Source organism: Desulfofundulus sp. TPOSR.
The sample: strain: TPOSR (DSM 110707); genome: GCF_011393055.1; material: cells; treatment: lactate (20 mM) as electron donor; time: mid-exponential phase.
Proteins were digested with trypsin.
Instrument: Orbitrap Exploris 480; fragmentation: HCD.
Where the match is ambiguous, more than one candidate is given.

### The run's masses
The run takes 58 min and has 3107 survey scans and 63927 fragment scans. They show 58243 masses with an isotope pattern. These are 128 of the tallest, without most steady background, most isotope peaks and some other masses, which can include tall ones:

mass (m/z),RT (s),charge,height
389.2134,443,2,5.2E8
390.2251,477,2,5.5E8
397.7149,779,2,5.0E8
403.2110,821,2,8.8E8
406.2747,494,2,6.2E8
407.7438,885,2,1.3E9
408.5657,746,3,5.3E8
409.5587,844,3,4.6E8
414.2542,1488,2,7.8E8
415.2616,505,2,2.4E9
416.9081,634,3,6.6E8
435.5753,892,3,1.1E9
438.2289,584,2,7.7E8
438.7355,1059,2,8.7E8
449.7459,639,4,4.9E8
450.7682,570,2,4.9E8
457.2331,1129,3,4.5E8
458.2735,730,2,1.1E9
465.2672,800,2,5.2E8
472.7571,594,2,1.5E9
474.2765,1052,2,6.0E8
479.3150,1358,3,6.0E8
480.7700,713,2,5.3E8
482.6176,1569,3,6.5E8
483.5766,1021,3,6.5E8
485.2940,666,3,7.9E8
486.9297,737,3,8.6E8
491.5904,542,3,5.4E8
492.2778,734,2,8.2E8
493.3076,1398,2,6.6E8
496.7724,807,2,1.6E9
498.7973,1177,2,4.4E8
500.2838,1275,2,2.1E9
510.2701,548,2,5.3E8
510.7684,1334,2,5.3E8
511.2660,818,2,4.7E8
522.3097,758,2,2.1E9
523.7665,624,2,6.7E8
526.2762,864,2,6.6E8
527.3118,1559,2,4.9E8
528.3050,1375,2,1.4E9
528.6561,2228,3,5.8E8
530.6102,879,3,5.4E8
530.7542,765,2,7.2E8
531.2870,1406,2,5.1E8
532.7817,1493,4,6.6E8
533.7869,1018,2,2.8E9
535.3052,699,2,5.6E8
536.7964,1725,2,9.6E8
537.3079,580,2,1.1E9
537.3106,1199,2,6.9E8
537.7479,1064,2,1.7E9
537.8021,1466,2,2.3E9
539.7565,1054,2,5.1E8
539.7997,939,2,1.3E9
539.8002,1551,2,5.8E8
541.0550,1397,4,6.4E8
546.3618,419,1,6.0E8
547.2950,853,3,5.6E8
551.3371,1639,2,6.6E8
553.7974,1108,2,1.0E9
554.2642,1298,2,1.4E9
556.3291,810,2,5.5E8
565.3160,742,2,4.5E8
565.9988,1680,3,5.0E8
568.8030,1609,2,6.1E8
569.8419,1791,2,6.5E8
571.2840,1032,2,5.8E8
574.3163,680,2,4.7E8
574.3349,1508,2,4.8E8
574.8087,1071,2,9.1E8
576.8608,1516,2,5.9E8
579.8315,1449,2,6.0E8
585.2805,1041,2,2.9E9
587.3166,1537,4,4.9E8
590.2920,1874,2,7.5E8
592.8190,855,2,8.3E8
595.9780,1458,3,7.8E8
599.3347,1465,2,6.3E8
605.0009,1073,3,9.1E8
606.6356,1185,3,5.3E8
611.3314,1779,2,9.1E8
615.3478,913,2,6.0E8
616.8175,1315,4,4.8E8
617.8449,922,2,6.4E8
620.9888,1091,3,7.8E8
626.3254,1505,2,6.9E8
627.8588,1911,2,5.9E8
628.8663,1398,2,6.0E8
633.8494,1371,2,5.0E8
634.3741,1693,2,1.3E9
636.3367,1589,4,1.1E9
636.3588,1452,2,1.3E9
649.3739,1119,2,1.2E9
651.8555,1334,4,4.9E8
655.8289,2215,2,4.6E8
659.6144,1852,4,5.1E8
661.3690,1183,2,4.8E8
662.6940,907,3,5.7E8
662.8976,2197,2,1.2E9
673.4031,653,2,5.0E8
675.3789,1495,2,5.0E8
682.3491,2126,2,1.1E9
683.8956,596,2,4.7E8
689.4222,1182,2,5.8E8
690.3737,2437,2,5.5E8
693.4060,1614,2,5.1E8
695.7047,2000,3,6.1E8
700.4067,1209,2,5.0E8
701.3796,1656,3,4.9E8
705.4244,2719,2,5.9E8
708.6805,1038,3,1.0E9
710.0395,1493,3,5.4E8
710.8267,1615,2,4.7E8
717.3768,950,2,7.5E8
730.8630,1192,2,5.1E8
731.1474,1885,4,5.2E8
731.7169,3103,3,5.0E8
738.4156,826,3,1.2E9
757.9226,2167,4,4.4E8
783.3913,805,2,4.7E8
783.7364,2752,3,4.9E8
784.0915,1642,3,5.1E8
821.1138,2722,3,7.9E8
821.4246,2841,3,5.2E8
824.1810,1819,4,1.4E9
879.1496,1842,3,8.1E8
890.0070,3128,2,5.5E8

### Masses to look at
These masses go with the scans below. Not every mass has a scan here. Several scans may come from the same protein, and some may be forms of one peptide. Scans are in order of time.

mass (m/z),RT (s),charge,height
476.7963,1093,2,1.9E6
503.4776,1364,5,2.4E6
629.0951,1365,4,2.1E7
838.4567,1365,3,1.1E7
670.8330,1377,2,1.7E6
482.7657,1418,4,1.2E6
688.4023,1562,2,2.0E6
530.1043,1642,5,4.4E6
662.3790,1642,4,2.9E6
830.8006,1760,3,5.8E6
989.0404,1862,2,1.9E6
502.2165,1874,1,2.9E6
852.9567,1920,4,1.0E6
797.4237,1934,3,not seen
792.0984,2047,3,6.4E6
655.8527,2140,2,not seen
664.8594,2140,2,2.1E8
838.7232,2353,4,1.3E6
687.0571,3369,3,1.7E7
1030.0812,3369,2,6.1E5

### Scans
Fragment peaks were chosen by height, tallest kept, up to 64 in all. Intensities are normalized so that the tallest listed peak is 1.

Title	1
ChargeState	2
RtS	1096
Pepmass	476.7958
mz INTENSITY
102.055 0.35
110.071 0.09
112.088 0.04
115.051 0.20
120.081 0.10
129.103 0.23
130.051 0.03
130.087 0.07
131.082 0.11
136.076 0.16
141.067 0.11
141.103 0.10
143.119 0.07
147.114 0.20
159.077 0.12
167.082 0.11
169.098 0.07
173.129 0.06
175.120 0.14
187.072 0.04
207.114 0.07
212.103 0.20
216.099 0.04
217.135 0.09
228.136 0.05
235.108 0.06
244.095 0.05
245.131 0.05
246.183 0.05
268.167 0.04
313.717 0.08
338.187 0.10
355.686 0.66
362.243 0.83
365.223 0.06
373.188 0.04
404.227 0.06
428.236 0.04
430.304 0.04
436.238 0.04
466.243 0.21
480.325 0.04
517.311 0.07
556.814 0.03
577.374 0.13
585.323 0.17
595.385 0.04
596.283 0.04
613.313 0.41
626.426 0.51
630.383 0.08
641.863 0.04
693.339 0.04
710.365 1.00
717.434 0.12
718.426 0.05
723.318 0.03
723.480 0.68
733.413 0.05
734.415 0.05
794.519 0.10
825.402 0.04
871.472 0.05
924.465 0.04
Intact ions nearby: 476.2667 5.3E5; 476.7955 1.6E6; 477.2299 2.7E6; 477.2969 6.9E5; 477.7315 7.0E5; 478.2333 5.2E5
Candidate: ASAPPVALVK [99%]
Source protein: CO-methylating acetyl-CoA synthase corrinoid iron-sulfur protein large subunit (SAMN02745219_00979, A0A1M6DNA6, Desulfofundulus thermosubterraneus)
Explained peaks: y1-H2O (129.103); y1-NH3 (130.087); a2 (131.082); b2-H2O (141.067); y1 (147.114); b2 (159.077); b3-H2O (212.103); y2 (246.183); int PVA (268.167); y6++ (313.717); y7++ (362.243); int APPV (365.223); y4 (430.304); int PPVALV (577.374); y6 (626.426); y7 (723.480); y8 (794.519)

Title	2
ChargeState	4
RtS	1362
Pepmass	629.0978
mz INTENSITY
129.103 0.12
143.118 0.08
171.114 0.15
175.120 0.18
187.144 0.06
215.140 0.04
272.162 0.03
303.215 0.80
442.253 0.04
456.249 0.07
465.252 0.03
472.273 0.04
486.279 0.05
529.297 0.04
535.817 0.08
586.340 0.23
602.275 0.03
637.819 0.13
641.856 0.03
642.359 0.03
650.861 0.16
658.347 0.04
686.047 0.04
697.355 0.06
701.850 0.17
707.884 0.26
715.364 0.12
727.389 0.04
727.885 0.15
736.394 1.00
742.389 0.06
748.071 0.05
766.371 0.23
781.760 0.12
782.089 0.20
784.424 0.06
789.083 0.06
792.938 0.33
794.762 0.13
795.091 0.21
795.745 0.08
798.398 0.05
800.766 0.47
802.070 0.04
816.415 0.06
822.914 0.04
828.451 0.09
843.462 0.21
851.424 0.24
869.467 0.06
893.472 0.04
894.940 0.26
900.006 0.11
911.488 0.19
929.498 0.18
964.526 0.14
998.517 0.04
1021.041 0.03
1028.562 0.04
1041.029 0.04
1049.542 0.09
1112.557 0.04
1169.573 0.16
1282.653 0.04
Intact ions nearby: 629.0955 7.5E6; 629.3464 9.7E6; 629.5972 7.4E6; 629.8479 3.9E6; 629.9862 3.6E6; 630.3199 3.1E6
Candidate: IGTGEKELTLGNETVLFRHDKR [99%]
Source protein: CO-methylating acetyl-CoA synthase corrinoid iron-sulfur protein large subunit (SAMN02745219_00979, A0A1M6DNA6, Desulfofundulus thermosubterraneus)
Explained peaks: a2 (143.118); b2 (171.114); y1 (175.120); int LT-CO (187.144); int LT (215.140); b3 (272.162); y2 (303.215); b9-H2O++ (456.249); b9++ (465.252); y7++ (486.279); y8++ (535.817); y9++ (586.340); y10-H2O++ (641.856); y10-H2O++ isotope (642.359); y10++ (650.861); y17+++ (686.047); b7-H2O (697.355); y11++ (707.884); b7 (715.364); y12-H2O++ (727.389); y12-NH3++ (727.885); y12++ (736.394); y19+++ (748.071); y20+++ (781.760); y20+++ isotope (782.089); y13-NH3++ (784.424); y13++ (792.938); y21+++ (800.766); b8 (828.451); y14++ (843.462); b17-NH3++ (893.472); y15++ (900.006); b9-H2O (911.488); b9 (929.498); y16++ (964.526)

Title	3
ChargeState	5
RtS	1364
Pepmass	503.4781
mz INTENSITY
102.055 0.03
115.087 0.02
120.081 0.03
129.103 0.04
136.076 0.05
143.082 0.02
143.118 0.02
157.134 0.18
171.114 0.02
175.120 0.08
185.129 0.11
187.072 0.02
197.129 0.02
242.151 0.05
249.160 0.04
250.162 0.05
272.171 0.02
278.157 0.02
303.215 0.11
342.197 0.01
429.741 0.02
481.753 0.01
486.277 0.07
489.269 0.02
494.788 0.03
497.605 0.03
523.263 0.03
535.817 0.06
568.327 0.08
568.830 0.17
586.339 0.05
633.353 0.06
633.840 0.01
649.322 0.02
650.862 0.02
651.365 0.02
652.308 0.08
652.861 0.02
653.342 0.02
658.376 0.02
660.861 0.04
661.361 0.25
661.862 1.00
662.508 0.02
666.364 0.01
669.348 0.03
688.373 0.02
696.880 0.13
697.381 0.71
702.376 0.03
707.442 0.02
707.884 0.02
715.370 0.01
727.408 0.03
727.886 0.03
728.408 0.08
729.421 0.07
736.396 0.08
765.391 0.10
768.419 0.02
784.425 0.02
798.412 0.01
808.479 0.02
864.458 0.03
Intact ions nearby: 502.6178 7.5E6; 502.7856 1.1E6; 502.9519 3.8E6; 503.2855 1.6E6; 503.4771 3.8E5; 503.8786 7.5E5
Same neutral mass as scan 2, at another charge and at about the same time. The peaks in common include that scan's b7, y1, y2, y8++, y9++, y10++, y11++ and y12++.
Candidate: IGTGEKELTLGNETVLFRHDKR [90%]
Source protein: CO-methylating acetyl-CoA synthase corrinoid iron-sulfur protein large subunit (SAMN02745219_00979, A0A1M6DNA6, Desulfofundulus thermosubterraneus)
Explained peaks: E immonium (102.055); F immonium (120.081); a2 (143.118); b2 (171.114); y1 (175.120); y4++ (278.157); y2 (303.215); y6++ (429.741); y8++ (535.817); y9++ (586.339); y10++ (650.862); y10++ isotope (651.365); y11++ (707.884); b7 (715.370); y12-NH3++ (727.886); y12++ (736.396); y13-NH3++ (784.425)

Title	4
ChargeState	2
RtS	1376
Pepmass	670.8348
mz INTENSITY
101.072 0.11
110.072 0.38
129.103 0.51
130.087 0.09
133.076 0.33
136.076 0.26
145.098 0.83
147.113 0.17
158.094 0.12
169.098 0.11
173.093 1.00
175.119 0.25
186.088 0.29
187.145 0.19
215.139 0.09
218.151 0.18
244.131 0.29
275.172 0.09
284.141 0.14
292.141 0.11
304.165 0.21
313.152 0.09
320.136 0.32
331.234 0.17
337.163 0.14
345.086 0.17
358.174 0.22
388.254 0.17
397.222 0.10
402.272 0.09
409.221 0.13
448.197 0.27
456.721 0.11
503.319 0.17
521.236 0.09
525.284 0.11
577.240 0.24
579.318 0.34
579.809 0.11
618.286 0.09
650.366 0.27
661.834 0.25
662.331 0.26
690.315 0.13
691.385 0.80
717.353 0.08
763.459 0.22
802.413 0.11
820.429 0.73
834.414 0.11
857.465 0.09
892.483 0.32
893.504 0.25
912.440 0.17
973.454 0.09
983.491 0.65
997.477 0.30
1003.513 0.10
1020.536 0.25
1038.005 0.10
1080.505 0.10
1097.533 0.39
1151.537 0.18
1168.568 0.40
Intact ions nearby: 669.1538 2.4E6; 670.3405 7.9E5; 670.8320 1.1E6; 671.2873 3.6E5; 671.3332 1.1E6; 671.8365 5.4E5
Candidate: TAANYEGMTALAK [99%]
Source protein: CO-methylating acetyl-CoA synthase corrinoid iron-sulfur protein large subunit (SAMN02745219_00979, A0A1M6DNA6, Desulfofundulus thermosubterraneus)
Explained peaks: y1-H2O (129.103); y1-NH3 (130.087); Y immonium (136.076); a2 (145.098); y1 (147.113); int AN-CO (158.094); b2 (173.093); int AN (186.088); y2 (218.151); b3 (244.131); y3 (331.234); b4 (358.174); y4 (402.272); y5 (503.319); b5 (521.236); precursor-H2O++ (661.834); precursor-H2O++ isotope (662.331); y7 (691.385); y8-H2O (802.413); y8 (820.429); y9 (983.491); y10-NH3 (1080.505); y10 (1097.533); y11-NH3 (1151.537); y11 (1168.568)

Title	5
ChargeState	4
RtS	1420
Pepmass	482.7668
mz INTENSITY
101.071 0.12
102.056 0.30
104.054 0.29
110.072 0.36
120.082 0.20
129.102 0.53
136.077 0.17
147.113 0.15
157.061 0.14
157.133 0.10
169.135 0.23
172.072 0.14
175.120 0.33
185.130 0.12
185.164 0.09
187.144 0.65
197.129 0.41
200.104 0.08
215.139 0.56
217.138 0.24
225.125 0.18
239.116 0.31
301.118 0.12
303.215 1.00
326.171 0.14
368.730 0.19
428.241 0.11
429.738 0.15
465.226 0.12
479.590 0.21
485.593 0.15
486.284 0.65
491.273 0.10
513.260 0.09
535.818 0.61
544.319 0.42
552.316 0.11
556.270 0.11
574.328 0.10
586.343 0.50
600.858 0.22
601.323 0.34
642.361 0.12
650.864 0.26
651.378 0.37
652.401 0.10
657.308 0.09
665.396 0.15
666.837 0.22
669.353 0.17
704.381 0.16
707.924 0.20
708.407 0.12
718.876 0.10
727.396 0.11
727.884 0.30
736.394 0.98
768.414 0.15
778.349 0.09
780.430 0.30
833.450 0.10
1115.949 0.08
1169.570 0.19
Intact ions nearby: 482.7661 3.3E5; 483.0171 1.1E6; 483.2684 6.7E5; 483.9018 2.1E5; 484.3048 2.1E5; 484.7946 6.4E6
Against scan 3, the neutral mass is about 585.32 Da lighter. Recurring here: scan 3's y1, y2, y6++, y8++, y9++, y10++ and y12++.
Candidate: ELTLGNETVLFRHDKR [99%]
Source protein: CO-methylating acetyl-CoA synthase corrinoid iron-sulfur protein large subunit (SAMN02745219_00979, A0A1M6DNA6, Desulfofundulus thermosubterraneus)
Explained peaks: a1 (102.056); H immonium (110.072); F immonium (120.082); int GN (172.072); y1 (175.120); a2 (215.139); b2-H2O (225.125); int GNE (301.118); y2 (303.215); b3-H2O (326.171); y6++ (429.738); y7++ (486.284); y12+++ (491.273); y8++ (535.818); int FRHD (556.270); y9++ (586.343); y10++ (650.864); y12-H2O++ (727.396); y12-NH3++ (727.884); y12++ (736.394)

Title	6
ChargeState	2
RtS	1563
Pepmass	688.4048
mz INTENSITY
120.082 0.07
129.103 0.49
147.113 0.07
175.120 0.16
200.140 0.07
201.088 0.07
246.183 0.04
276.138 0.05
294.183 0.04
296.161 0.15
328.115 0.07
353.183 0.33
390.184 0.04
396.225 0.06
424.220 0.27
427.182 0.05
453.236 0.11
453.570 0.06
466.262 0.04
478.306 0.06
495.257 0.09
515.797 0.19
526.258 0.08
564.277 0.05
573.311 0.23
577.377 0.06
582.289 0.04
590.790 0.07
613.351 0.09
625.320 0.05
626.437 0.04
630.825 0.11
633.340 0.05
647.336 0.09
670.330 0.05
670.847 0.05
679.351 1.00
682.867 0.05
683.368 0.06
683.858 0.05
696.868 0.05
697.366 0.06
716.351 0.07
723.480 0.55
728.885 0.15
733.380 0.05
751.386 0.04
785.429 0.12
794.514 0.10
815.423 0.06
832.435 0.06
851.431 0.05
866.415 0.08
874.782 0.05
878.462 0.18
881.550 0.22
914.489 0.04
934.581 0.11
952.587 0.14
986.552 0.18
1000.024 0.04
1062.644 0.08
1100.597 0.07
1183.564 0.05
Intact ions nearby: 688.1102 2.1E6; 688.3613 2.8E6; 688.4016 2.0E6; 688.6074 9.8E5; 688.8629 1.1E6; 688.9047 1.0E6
Compared with scan 1, the neutral mass is about 423.22 Da heavier. Shared peaks include that scan's y1, y2, y7 and y8. Moved by the same mass: that scan's b2 to 582.289 (b7 here).
Candidate: [Glu->pyro-Glu]-EALGAASAPPVALVK [70%]
Source protein: CO-methylating acetyl-CoA synthase corrinoid iron-sulfur protein large subunit (SAMN02745219_00979, A0A1M6DNA6, Desulfofundulus thermosubterraneus), if the peptide is right
Explained peaks: y1-H2O (129.103); y1 (147.113); y2 (246.183); int PPV (294.183); b3 (296.161); b4 (353.183); a5 (396.225); b5 (424.220); int PPVAL (478.306); b6 (495.257); b7-H2O (564.277); b7 (582.289); y7 (723.480); y8 (794.514); y9 (881.550); y10-H2O (934.581); y10 (952.587); y12-H2O (1062.644)

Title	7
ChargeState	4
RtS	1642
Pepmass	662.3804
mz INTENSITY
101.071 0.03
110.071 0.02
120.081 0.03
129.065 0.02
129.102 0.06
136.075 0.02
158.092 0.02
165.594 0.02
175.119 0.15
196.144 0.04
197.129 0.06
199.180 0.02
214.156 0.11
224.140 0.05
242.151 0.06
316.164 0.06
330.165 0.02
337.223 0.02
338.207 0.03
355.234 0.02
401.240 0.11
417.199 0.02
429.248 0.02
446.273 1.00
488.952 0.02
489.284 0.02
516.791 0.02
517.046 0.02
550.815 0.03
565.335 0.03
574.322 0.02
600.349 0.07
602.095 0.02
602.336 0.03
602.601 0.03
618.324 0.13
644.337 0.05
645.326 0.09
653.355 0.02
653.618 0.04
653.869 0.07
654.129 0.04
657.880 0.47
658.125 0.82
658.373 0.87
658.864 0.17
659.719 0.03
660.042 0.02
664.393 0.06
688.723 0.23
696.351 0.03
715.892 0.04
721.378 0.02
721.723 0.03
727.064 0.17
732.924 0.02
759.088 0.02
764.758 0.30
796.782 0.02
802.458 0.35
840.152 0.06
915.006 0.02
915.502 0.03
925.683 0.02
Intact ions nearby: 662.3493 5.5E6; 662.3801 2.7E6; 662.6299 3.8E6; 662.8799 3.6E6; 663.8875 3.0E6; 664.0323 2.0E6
Candidate: QLILDSGAREVHKVLADQTQIRR [98%]
Source protein: CO-methylating acetyl-CoA synthase corrinoid iron-sulfur protein large subunit (SAMN02745219_00979, A0A1M6DNA6, Desulfofundulus thermosubterraneus)
Explained peaks: a1 (101.071); H immonium (110.071); int GA (129.065); y1-NH3 (158.092); y1 (175.119); a2 (214.156); b2-H2O (224.140); b2 (242.151); b3-H2O (337.223); b3-NH3 (338.207); b3 (355.234); y6++ (401.240); y12+++ (488.952); y12+++ isotope (489.284); y9++ (550.815); b5-H2O (565.335); y10++ (600.349); y21++++ (602.095); b6-NH3 (653.355); precursor-H2O++++ (657.880); precursor-NH3++++ (658.125); precursor-NH3++++ isotope (658.373); y17+++ (659.719); y11++ (664.393); y18+++ (688.723); b13-NH3++ (715.892); y19+++ (727.064); y12++ (732.924); y20+++ (764.758); y21+++ (802.458); y22+++ (840.152); b17-NH3++ (915.006); b17-NH3++ isotope (915.502)

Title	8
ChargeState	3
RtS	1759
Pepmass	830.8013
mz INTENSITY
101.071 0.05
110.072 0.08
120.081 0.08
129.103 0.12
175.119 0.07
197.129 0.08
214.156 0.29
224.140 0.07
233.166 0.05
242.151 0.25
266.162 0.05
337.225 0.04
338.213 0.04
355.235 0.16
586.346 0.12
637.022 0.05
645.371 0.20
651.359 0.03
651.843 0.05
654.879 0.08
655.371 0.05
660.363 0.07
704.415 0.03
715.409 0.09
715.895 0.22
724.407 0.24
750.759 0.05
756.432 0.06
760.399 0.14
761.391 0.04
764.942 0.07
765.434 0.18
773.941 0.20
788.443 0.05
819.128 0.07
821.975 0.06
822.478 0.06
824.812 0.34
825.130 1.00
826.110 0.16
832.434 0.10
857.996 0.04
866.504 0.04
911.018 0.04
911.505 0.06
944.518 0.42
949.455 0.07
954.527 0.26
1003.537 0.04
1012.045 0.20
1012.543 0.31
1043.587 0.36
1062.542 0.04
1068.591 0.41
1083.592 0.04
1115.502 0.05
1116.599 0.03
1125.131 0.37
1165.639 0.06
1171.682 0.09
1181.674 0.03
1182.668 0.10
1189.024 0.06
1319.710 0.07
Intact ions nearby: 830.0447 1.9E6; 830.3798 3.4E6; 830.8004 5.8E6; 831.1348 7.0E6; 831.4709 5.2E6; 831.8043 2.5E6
Against scan 7, the neutral mass is about 156.11 Da lighter. Recurring here: that scan's b2, b3 and y1. Shifted by that mass, divided by the ion's charge: scan 7's y11++ to 586.346 (y10++ here), y12++ to 654.879 (y11++ here).
Candidate: QLILDSGAREVHKVLADQTQIR [99%]
Source protein: CO-methylating acetyl-CoA synthase corrinoid iron-sulfur protein large subunit (SAMN02745219_00979, A0A1M6DNA6, Desulfofundulus thermosubterraneus)
Explained peaks: a1 (101.071); H immonium (110.072); y1 (175.119); a2 (214.156); b2-H2O (224.140); b2 (242.151); int HK (266.162); b3-H2O (337.225); b3-NH3 (338.213); b3 (355.235); y10++ (586.346); y5 (645.371); b12-H2O++ (651.359); b12-NH3++ (651.843); y11++ (654.879); b12++ (660.363); y12++ (704.415); b13-H2O++ (715.409); b13-NH3++ (715.895); b13++ (724.407); y6 (760.399); b14-H2O++ (764.942); b14-NH3++ (765.434); b14++ (773.941); b15-NH3++ (821.975); b15-NH3++ isotope (822.478); precursor-NH3+++ (825.130); y16++ (911.018); y8 (944.518); b9 (954.527); y18-NH3++ (1003.537); y18++ (1012.045); y18++ isotope (1012.543); y9 (1043.587); y19++ (1068.591); b10 (1083.592); y20-NH3++ (1116.599); y20++ (1125.131); b11-NH3 (1165.639); y10 (1171.682); y21++ (1181.674); b11 (1182.668); b12 (1319.710)

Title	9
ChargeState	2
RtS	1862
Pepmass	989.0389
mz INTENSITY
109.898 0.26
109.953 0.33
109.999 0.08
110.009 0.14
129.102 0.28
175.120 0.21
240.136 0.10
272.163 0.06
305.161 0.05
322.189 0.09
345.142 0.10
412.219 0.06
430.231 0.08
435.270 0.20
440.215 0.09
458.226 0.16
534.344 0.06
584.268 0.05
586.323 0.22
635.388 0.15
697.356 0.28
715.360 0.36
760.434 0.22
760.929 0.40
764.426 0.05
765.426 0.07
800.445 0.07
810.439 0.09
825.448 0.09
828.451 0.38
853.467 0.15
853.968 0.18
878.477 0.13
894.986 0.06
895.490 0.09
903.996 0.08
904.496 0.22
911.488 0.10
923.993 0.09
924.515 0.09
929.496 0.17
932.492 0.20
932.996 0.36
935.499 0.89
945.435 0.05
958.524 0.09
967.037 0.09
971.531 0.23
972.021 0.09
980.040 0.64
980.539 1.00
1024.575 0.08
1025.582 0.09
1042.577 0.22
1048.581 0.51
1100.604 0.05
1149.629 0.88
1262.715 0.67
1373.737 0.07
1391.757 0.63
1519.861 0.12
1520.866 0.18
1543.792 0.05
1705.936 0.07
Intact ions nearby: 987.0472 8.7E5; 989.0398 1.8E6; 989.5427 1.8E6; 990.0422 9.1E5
Relative to scan 2, the neutral mass is about 536.30 Da lighter. Recurring here: that scan's b3, b7, b8, b9 and y1.
Candidate: IGTGEKELTLGNETVLFR [99%]
Source protein: CO-methylating acetyl-CoA synthase corrinoid iron-sulfur protein large subunit (SAMN02745219_00979, A0A1M6DNA6, Desulfofundulus thermosubterraneus)
Explained peaks: y1 (175.120); b3 (272.163); y2-NH3 (305.161); y2 (322.189); int NET (345.142); a5 (430.231); y3 (435.270); b5-H2O (440.215); b5 (458.226); y4 (534.344); b6 (586.323); y5 (635.388); b7-H2O (697.356); b7 (715.360); y13++ (760.434); y13++ isotope (760.929); y6 (764.426); b8-H2O (810.439); b8 (828.451); y15++ (853.467); y15++ isotope (853.968); y7 (878.477); y16-H2O++ (894.986); y16-H2O++ isotope (895.490); y16++ (903.996); b9-H2O (911.488); y17-NH3++ (923.993); b9 (929.496); y17++ (932.492); y17++ isotope (932.996); y8 (935.499); precursor-H2O++ (980.040); precursor-NH3++ (980.539); b10-H2O (1024.575); b10-H2O isotope (1025.582); b10 (1042.577); y9 (1048.581); y10 (1149.629); y11 (1262.715); y12-H2O (1373.737); y12 (1391.757); y13 (1519.861); y13 isotope (1520.866); y15 (1705.936)

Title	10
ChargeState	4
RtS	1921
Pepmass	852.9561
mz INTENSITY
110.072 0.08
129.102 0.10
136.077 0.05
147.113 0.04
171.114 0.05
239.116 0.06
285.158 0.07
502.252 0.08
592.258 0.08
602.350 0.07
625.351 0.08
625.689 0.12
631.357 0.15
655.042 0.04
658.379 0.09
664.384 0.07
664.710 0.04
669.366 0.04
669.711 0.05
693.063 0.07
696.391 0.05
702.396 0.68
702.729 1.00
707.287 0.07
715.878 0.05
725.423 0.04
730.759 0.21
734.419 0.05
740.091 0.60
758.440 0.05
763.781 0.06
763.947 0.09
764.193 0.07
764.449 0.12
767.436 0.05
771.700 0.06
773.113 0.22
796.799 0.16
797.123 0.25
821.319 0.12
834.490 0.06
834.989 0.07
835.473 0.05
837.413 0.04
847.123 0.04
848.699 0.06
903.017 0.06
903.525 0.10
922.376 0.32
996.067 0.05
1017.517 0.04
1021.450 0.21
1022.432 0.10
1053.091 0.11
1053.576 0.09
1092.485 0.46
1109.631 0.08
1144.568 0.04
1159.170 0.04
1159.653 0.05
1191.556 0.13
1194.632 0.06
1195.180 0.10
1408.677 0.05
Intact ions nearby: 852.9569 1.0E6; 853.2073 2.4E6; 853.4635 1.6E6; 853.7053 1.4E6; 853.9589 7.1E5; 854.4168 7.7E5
Candidate: no confident match

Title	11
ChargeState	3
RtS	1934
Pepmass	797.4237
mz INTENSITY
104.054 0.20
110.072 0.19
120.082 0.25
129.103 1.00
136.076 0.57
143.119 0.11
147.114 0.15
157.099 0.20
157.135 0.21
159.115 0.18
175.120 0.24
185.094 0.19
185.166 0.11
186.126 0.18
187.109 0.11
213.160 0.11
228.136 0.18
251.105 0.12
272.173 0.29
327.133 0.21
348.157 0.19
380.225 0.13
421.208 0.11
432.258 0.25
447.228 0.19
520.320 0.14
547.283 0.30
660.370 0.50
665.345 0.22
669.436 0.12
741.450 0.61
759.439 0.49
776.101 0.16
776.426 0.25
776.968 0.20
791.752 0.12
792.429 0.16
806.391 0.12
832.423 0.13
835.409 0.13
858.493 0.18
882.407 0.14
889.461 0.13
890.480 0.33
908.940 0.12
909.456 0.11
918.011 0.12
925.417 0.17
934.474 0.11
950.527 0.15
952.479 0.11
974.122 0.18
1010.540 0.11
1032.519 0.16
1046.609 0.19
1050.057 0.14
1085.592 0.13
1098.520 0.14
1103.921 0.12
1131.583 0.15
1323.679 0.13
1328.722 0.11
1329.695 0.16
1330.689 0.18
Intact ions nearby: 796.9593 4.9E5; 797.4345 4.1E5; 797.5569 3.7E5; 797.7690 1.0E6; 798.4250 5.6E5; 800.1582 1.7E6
Candidate: KYEAPM[Oxidation]VVKGADLNGLAELVEK [90%]
Source protein: CO-methylating acetyl-CoA synthase corrinoid iron-sulfur protein large subunit (SAMN02745219_00979, A0A1M6DNA6, Desulfofundulus thermosubterraneus)
Explained peaks: M immonium (104.054); y1-H2O (129.103); Y immonium (136.076); y1 (147.114); b3 (421.208); precursor-NH3+++ (791.752); b7 (835.409); y8 (858.493); b8 (934.474); y20++ (1050.057); y21++ (1131.583); y13 (1328.722)

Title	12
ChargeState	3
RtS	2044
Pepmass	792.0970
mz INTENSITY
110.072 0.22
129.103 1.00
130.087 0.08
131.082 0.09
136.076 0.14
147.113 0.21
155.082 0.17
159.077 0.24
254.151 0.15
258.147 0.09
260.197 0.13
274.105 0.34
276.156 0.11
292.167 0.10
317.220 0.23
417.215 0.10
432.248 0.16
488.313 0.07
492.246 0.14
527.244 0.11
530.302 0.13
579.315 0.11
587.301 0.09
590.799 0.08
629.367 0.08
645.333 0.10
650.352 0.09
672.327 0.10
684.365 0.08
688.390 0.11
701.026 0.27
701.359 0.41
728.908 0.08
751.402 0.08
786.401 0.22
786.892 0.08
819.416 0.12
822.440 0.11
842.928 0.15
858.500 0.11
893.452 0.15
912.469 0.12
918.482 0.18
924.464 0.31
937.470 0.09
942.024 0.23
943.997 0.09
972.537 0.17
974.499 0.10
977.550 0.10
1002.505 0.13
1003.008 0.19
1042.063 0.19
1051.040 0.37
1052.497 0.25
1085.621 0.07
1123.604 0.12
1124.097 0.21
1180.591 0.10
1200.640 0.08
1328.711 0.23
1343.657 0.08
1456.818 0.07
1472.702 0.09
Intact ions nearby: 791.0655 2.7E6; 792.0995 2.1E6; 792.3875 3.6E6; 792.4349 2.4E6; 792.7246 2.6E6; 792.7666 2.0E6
Compared with scan 11, the neutral mass is about 15.98 Da lighter. The peaks in common include that scan's y1, y8 and y13. Moved by the same mass, divided by the ion's charge: scan 11's b7 to 819.416, b8 to 918.482, y20++ to 1042.063, y21++ to 1123.604.
Candidate: KYEAPMVVKGADLNGLAELVEK [99%]
Source protein: CO-methylating acetyl-CoA synthase corrinoid iron-sulfur protein large subunit (SAMN02745219_00979, A0A1M6DNA6, Desulfofundulus thermosubterraneus)
Explained peaks: y1-H2O (129.103); y1-NH3 (130.087); Y immonium (136.076); y1 (147.113); y2-H2O (258.147); y2 (276.156); b2 (292.167); y4 (488.313); b4 (492.246); b11-NH3++ (579.315); b12++ (645.333); y6 (688.390); y14++ (728.908); b7 (819.416); y8 (858.500); b8 (918.482); y18++ (942.024); b18++ (943.997); y9 (972.537); y19++ (977.550); y20++ (1042.063); y10 (1085.621); y21++ (1123.604); y21++ isotope (1124.097); y11 (1200.640); y13 (1328.711); y14 (1456.818)

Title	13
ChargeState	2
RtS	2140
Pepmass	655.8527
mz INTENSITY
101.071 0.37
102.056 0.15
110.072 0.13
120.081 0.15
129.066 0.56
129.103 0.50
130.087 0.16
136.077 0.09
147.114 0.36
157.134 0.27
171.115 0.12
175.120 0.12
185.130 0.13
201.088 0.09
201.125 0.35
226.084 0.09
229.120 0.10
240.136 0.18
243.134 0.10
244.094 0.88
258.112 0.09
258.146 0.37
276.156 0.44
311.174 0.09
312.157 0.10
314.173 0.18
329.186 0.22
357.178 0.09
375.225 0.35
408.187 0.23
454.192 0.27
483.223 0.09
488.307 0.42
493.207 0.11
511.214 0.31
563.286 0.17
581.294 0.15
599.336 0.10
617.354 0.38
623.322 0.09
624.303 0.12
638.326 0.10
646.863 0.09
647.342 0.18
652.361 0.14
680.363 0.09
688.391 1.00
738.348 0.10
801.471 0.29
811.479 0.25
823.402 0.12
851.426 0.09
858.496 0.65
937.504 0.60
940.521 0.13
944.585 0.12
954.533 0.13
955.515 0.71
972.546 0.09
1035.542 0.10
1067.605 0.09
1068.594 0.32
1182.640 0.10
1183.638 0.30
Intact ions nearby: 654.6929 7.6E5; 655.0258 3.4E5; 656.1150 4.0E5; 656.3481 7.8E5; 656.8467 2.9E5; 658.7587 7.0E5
Candidate: no peptide assigned

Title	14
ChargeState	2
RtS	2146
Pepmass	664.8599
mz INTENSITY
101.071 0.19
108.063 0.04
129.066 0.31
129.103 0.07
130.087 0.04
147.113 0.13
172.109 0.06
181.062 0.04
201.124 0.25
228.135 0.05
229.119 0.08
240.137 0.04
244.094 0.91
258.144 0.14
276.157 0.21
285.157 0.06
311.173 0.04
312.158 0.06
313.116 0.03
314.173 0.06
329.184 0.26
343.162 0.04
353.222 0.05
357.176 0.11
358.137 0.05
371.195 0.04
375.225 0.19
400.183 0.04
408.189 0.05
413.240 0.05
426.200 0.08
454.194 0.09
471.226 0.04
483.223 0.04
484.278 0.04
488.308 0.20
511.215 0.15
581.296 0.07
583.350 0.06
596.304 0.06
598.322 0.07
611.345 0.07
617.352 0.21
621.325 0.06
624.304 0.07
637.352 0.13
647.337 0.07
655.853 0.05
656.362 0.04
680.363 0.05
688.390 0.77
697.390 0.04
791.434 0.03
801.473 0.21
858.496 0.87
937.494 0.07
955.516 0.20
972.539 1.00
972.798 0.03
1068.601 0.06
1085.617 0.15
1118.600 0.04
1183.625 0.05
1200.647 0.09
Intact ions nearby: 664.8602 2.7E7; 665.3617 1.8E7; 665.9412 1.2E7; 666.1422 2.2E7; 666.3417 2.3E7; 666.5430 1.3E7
Relative to scan 12, this peptide measures about 1045.56 Da lighter. Recurring here: scan 12's y1, y2, y4, y6, y8, y9, y10 and y11.
Candidate: GADLNGLAELVEK [99%]
Source protein: CO-methylating acetyl-CoA synthase corrinoid iron-sulfur protein large subunit (SAMN02745219_00979, A0A1M6DNA6, Desulfofundulus thermosubterraneus)
Explained peaks: a2 (101.071); b2 (129.066); y1-H2O (129.103); y1-NH3 (130.087); y1 (147.113); int DL-CO (201.124); int LN (228.135); int DL (229.119); b3 (244.094); y2-H2O (258.144); y2 (276.157); int LNG (285.157); int LAE (314.173); a4 (329.184); int DLN (343.162); b4 (357.176); int GLAE (371.195); y3 (375.225); int DLNG (400.183); int AELV (413.240); b5-NH3 (454.194); b5 (471.226); y4 (488.308); b6-NH3 (511.215); y5 (617.352); b7-NH3 (624.304); precursor-H2O++ (655.853); y6 (688.390); y7 (801.473); y8 (858.496); y9-NH3 (955.516); y9 (972.539); y10-NH3 (1068.601); y10 (1085.617); y11-NH3 (1183.625); y11 (1200.647)

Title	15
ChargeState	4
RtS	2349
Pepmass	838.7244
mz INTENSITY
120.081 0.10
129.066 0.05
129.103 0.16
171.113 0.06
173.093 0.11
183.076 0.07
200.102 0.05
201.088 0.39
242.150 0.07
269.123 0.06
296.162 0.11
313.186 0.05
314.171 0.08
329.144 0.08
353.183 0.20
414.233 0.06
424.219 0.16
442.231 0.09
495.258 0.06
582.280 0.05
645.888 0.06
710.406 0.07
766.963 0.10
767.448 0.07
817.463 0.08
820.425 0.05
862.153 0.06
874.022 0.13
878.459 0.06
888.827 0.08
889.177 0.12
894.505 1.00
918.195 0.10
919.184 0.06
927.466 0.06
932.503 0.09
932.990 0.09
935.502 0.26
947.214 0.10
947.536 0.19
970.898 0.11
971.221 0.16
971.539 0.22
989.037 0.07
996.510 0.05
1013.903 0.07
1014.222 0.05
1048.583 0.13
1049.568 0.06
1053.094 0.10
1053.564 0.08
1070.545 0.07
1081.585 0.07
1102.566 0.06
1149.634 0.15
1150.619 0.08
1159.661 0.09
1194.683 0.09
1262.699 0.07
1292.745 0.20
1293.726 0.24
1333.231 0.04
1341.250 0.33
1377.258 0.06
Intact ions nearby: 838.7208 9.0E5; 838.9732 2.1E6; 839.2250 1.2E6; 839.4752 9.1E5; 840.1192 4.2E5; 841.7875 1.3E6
Relative to scan 9, this peptide measures about 1374.81 Da heavier. The peaks in common include that scan's y7, y8, y9, y10, y11 and y17++.
Candidate: EALGAASAPPVALVKIGTGEKELTLGNETVLFR [99%]
Source protein: CO-methylating acetyl-CoA synthase corrinoid iron-sulfur protein large subunit (SAMN02745219_00979, A0A1M6DNA6, Desulfofundulus thermosubterraneus)
Explained peaks: F immonium (120.081); int GA (129.066); int LG (171.113); a2 (173.093); b2-H2O (183.076); int GAA (200.102); b2 (201.088); int ALG (242.150); b3-H2O (296.162); int ALGA (313.186); b3 (314.171); b4-H2O (353.183); a5 (414.233); b5-H2O (424.219); b5 (442.231); b6-H2O (495.258); b7-H2O (582.280); y24+++ (862.153); y7 (878.459); y25+++ (894.505); y26+++ (918.195); y17++ (932.503); y8 (935.502); y27+++ (947.214); y28+++ (970.898); y18++ (989.037); y9 (1048.583); y19++ (1053.094); y10 (1149.634); y22++ (1194.683); y11 (1262.699); y24++ (1292.745); y25++ (1341.250)

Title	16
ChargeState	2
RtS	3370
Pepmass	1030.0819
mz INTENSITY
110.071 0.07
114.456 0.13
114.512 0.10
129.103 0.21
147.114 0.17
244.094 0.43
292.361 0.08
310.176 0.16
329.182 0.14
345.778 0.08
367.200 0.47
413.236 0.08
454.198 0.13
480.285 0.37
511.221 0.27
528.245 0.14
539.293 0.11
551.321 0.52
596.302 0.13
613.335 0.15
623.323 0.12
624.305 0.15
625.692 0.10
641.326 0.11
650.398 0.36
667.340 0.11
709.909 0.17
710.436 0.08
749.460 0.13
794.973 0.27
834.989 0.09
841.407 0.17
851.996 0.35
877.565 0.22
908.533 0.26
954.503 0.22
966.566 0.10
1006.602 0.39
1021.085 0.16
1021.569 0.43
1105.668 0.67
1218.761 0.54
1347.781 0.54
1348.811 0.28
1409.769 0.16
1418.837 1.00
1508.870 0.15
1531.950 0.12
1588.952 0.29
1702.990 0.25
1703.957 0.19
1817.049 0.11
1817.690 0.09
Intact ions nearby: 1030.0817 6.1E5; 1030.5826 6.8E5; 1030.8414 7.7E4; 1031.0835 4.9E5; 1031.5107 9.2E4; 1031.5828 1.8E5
Relative to scan 14, this peptide measures about 730.44 Da heavier. The peaks in common include that scan's b3 and y1. Moved by the same mass: scan 14's y2 to 1006.602 (y9 here), y3 to 1105.668 (y10 here), y4 to 1218.761 (y11 here), y5 to 1347.781 (y12 here), y6 to 1418.837 (y13 here).
Candidate: GADLNGLAELVEKVVALGYK [99%]
Source protein: CO-methylating acetyl-CoA synthase corrinoid iron-sulfur protein large subunit (SAMN02745219_00979, A0A1M6DNA6, Desulfofundulus thermosubterraneus)
Explained peaks: y1-H2O (129.103); y1 (147.114); b3 (244.094); y2 (310.176); y3 (367.200); b5-NH3 (454.198); y4 (480.285); b6-NH3 (511.221); b6 (528.245); y5 (551.321); a7 (613.335); b7-H2O (623.323); b7-NH3 (624.305); b7 (641.326); y6 (650.398); y13++ (709.909); y7 (749.460); y15++ (794.973); b9 (841.407); y16++ (851.996); y8 (877.565); y17++ (908.533); b10 (954.503); y9 (1006.602); precursor-H2O++ (1021.085); precursor-NH3++ (1021.569); y10 (1105.668); y11 (1218.761); y12 (1347.781); b14 (1409.769); y13 (1418.837); b15 (1508.870); y15 (1588.952); y16 (1702.990)

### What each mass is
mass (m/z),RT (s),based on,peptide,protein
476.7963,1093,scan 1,ASAPPVALVK,CO-methylating acetyl-CoA synthase corrinoid iron-sulfur protein large subunit (A0A1M6DNA6)
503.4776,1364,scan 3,IGTGEKELTLGNETVLFRHDKR,CO-methylating acetyl-CoA synthase corrinoid iron-sulfur protein large subunit (A0A1M6DNA6)
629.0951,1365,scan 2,IGTGEKELTLGNETVLFRHDKR,CO-methylating acetyl-CoA synthase corrinoid iron-sulfur protein large subunit (A0A1M6DNA6)
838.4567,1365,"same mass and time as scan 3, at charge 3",IGTGEKELTLGNETVLFRHDKR,CO-methylating acetyl-CoA synthase corrinoid iron-sulfur protein large subunit (A0A1M6DNA6)
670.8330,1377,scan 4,TAANYEGMTALAK,CO-methylating acetyl-CoA synthase corrinoid iron-sulfur protein large subunit (A0A1M6DNA6)
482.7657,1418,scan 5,ELTLGNETVLFRHDKR,CO-methylating acetyl-CoA synthase corrinoid iron-sulfur protein large subunit (A0A1M6DNA6)
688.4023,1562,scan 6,[Glu->pyro-Glu]-EALGAASAPPVALVK (uncertain),"CO-methylating acetyl-CoA synthase corrinoid iron-sulfur protein large subunit (A0A1M6DNA6), if the peptide is right"
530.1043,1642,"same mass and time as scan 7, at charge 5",QLILDSGAREVHKVLADQTQIRR,CO-methylating acetyl-CoA synthase corrinoid iron-sulfur protein large subunit (A0A1M6DNA6)
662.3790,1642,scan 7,QLILDSGAREVHKVLADQTQIRR,CO-methylating acetyl-CoA synthase corrinoid iron-sulfur protein large subunit (A0A1M6DNA6)
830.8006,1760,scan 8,QLILDSGAREVHKVLADQTQIR,CO-methylating acetyl-CoA synthase corrinoid iron-sulfur protein large subunit (A0A1M6DNA6)
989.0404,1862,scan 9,IGTGEKELTLGNETVLFR,CO-methylating acetyl-CoA synthase corrinoid iron-sulfur protein large subunit (A0A1M6DNA6)
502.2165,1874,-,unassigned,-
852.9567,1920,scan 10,unassigned,-
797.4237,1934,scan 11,KYEAPM[Oxidation]VVKGADLNGLAELVEK,CO-methylating acetyl-CoA synthase corrinoid iron-sulfur protein large subunit (A0A1M6DNA6)
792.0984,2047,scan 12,KYEAPMVVKGADLNGLAELVEK,CO-methylating acetyl-CoA synthase corrinoid iron-sulfur protein large subunit (A0A1M6DNA6)
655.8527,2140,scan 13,unassigned,-
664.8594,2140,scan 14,GADLNGLAELVEK,CO-methylating acetyl-CoA synthase corrinoid iron-sulfur protein large subunit (A0A1M6DNA6)
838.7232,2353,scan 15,EALGAASAPPVALVKIGTGEKELTLGNETVLFR,CO-methylating acetyl-CoA synthase corrinoid iron-sulfur protein large subunit (A0A1M6DNA6)
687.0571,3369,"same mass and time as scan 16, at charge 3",GADLNGLAELVEKVVALGYK,CO-methylating acetyl-CoA synthase corrinoid iron-sulfur protein large subunit (A0A1M6DNA6)
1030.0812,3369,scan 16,GADLNGLAELVEKVVALGYK,CO-methylating acetyl-CoA synthase corrinoid iron-sulfur protein large subunit (A0A1M6DNA6)

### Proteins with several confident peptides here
- Scans 1, 2, 3, 4, 5, 7, 8, 9, 11, 12, 14, 15 and 16: 11 peptides of CO-methylating acetyl-CoA synthase corrinoid iron-sulfur protein large subunit (SAMN02745219_00979, A0A1M6DNA6, Desulfofundulus thermosubterraneus). These scans cover residues 51-87 and 186-250 of its 445 residues. Scan 6 may belong here too.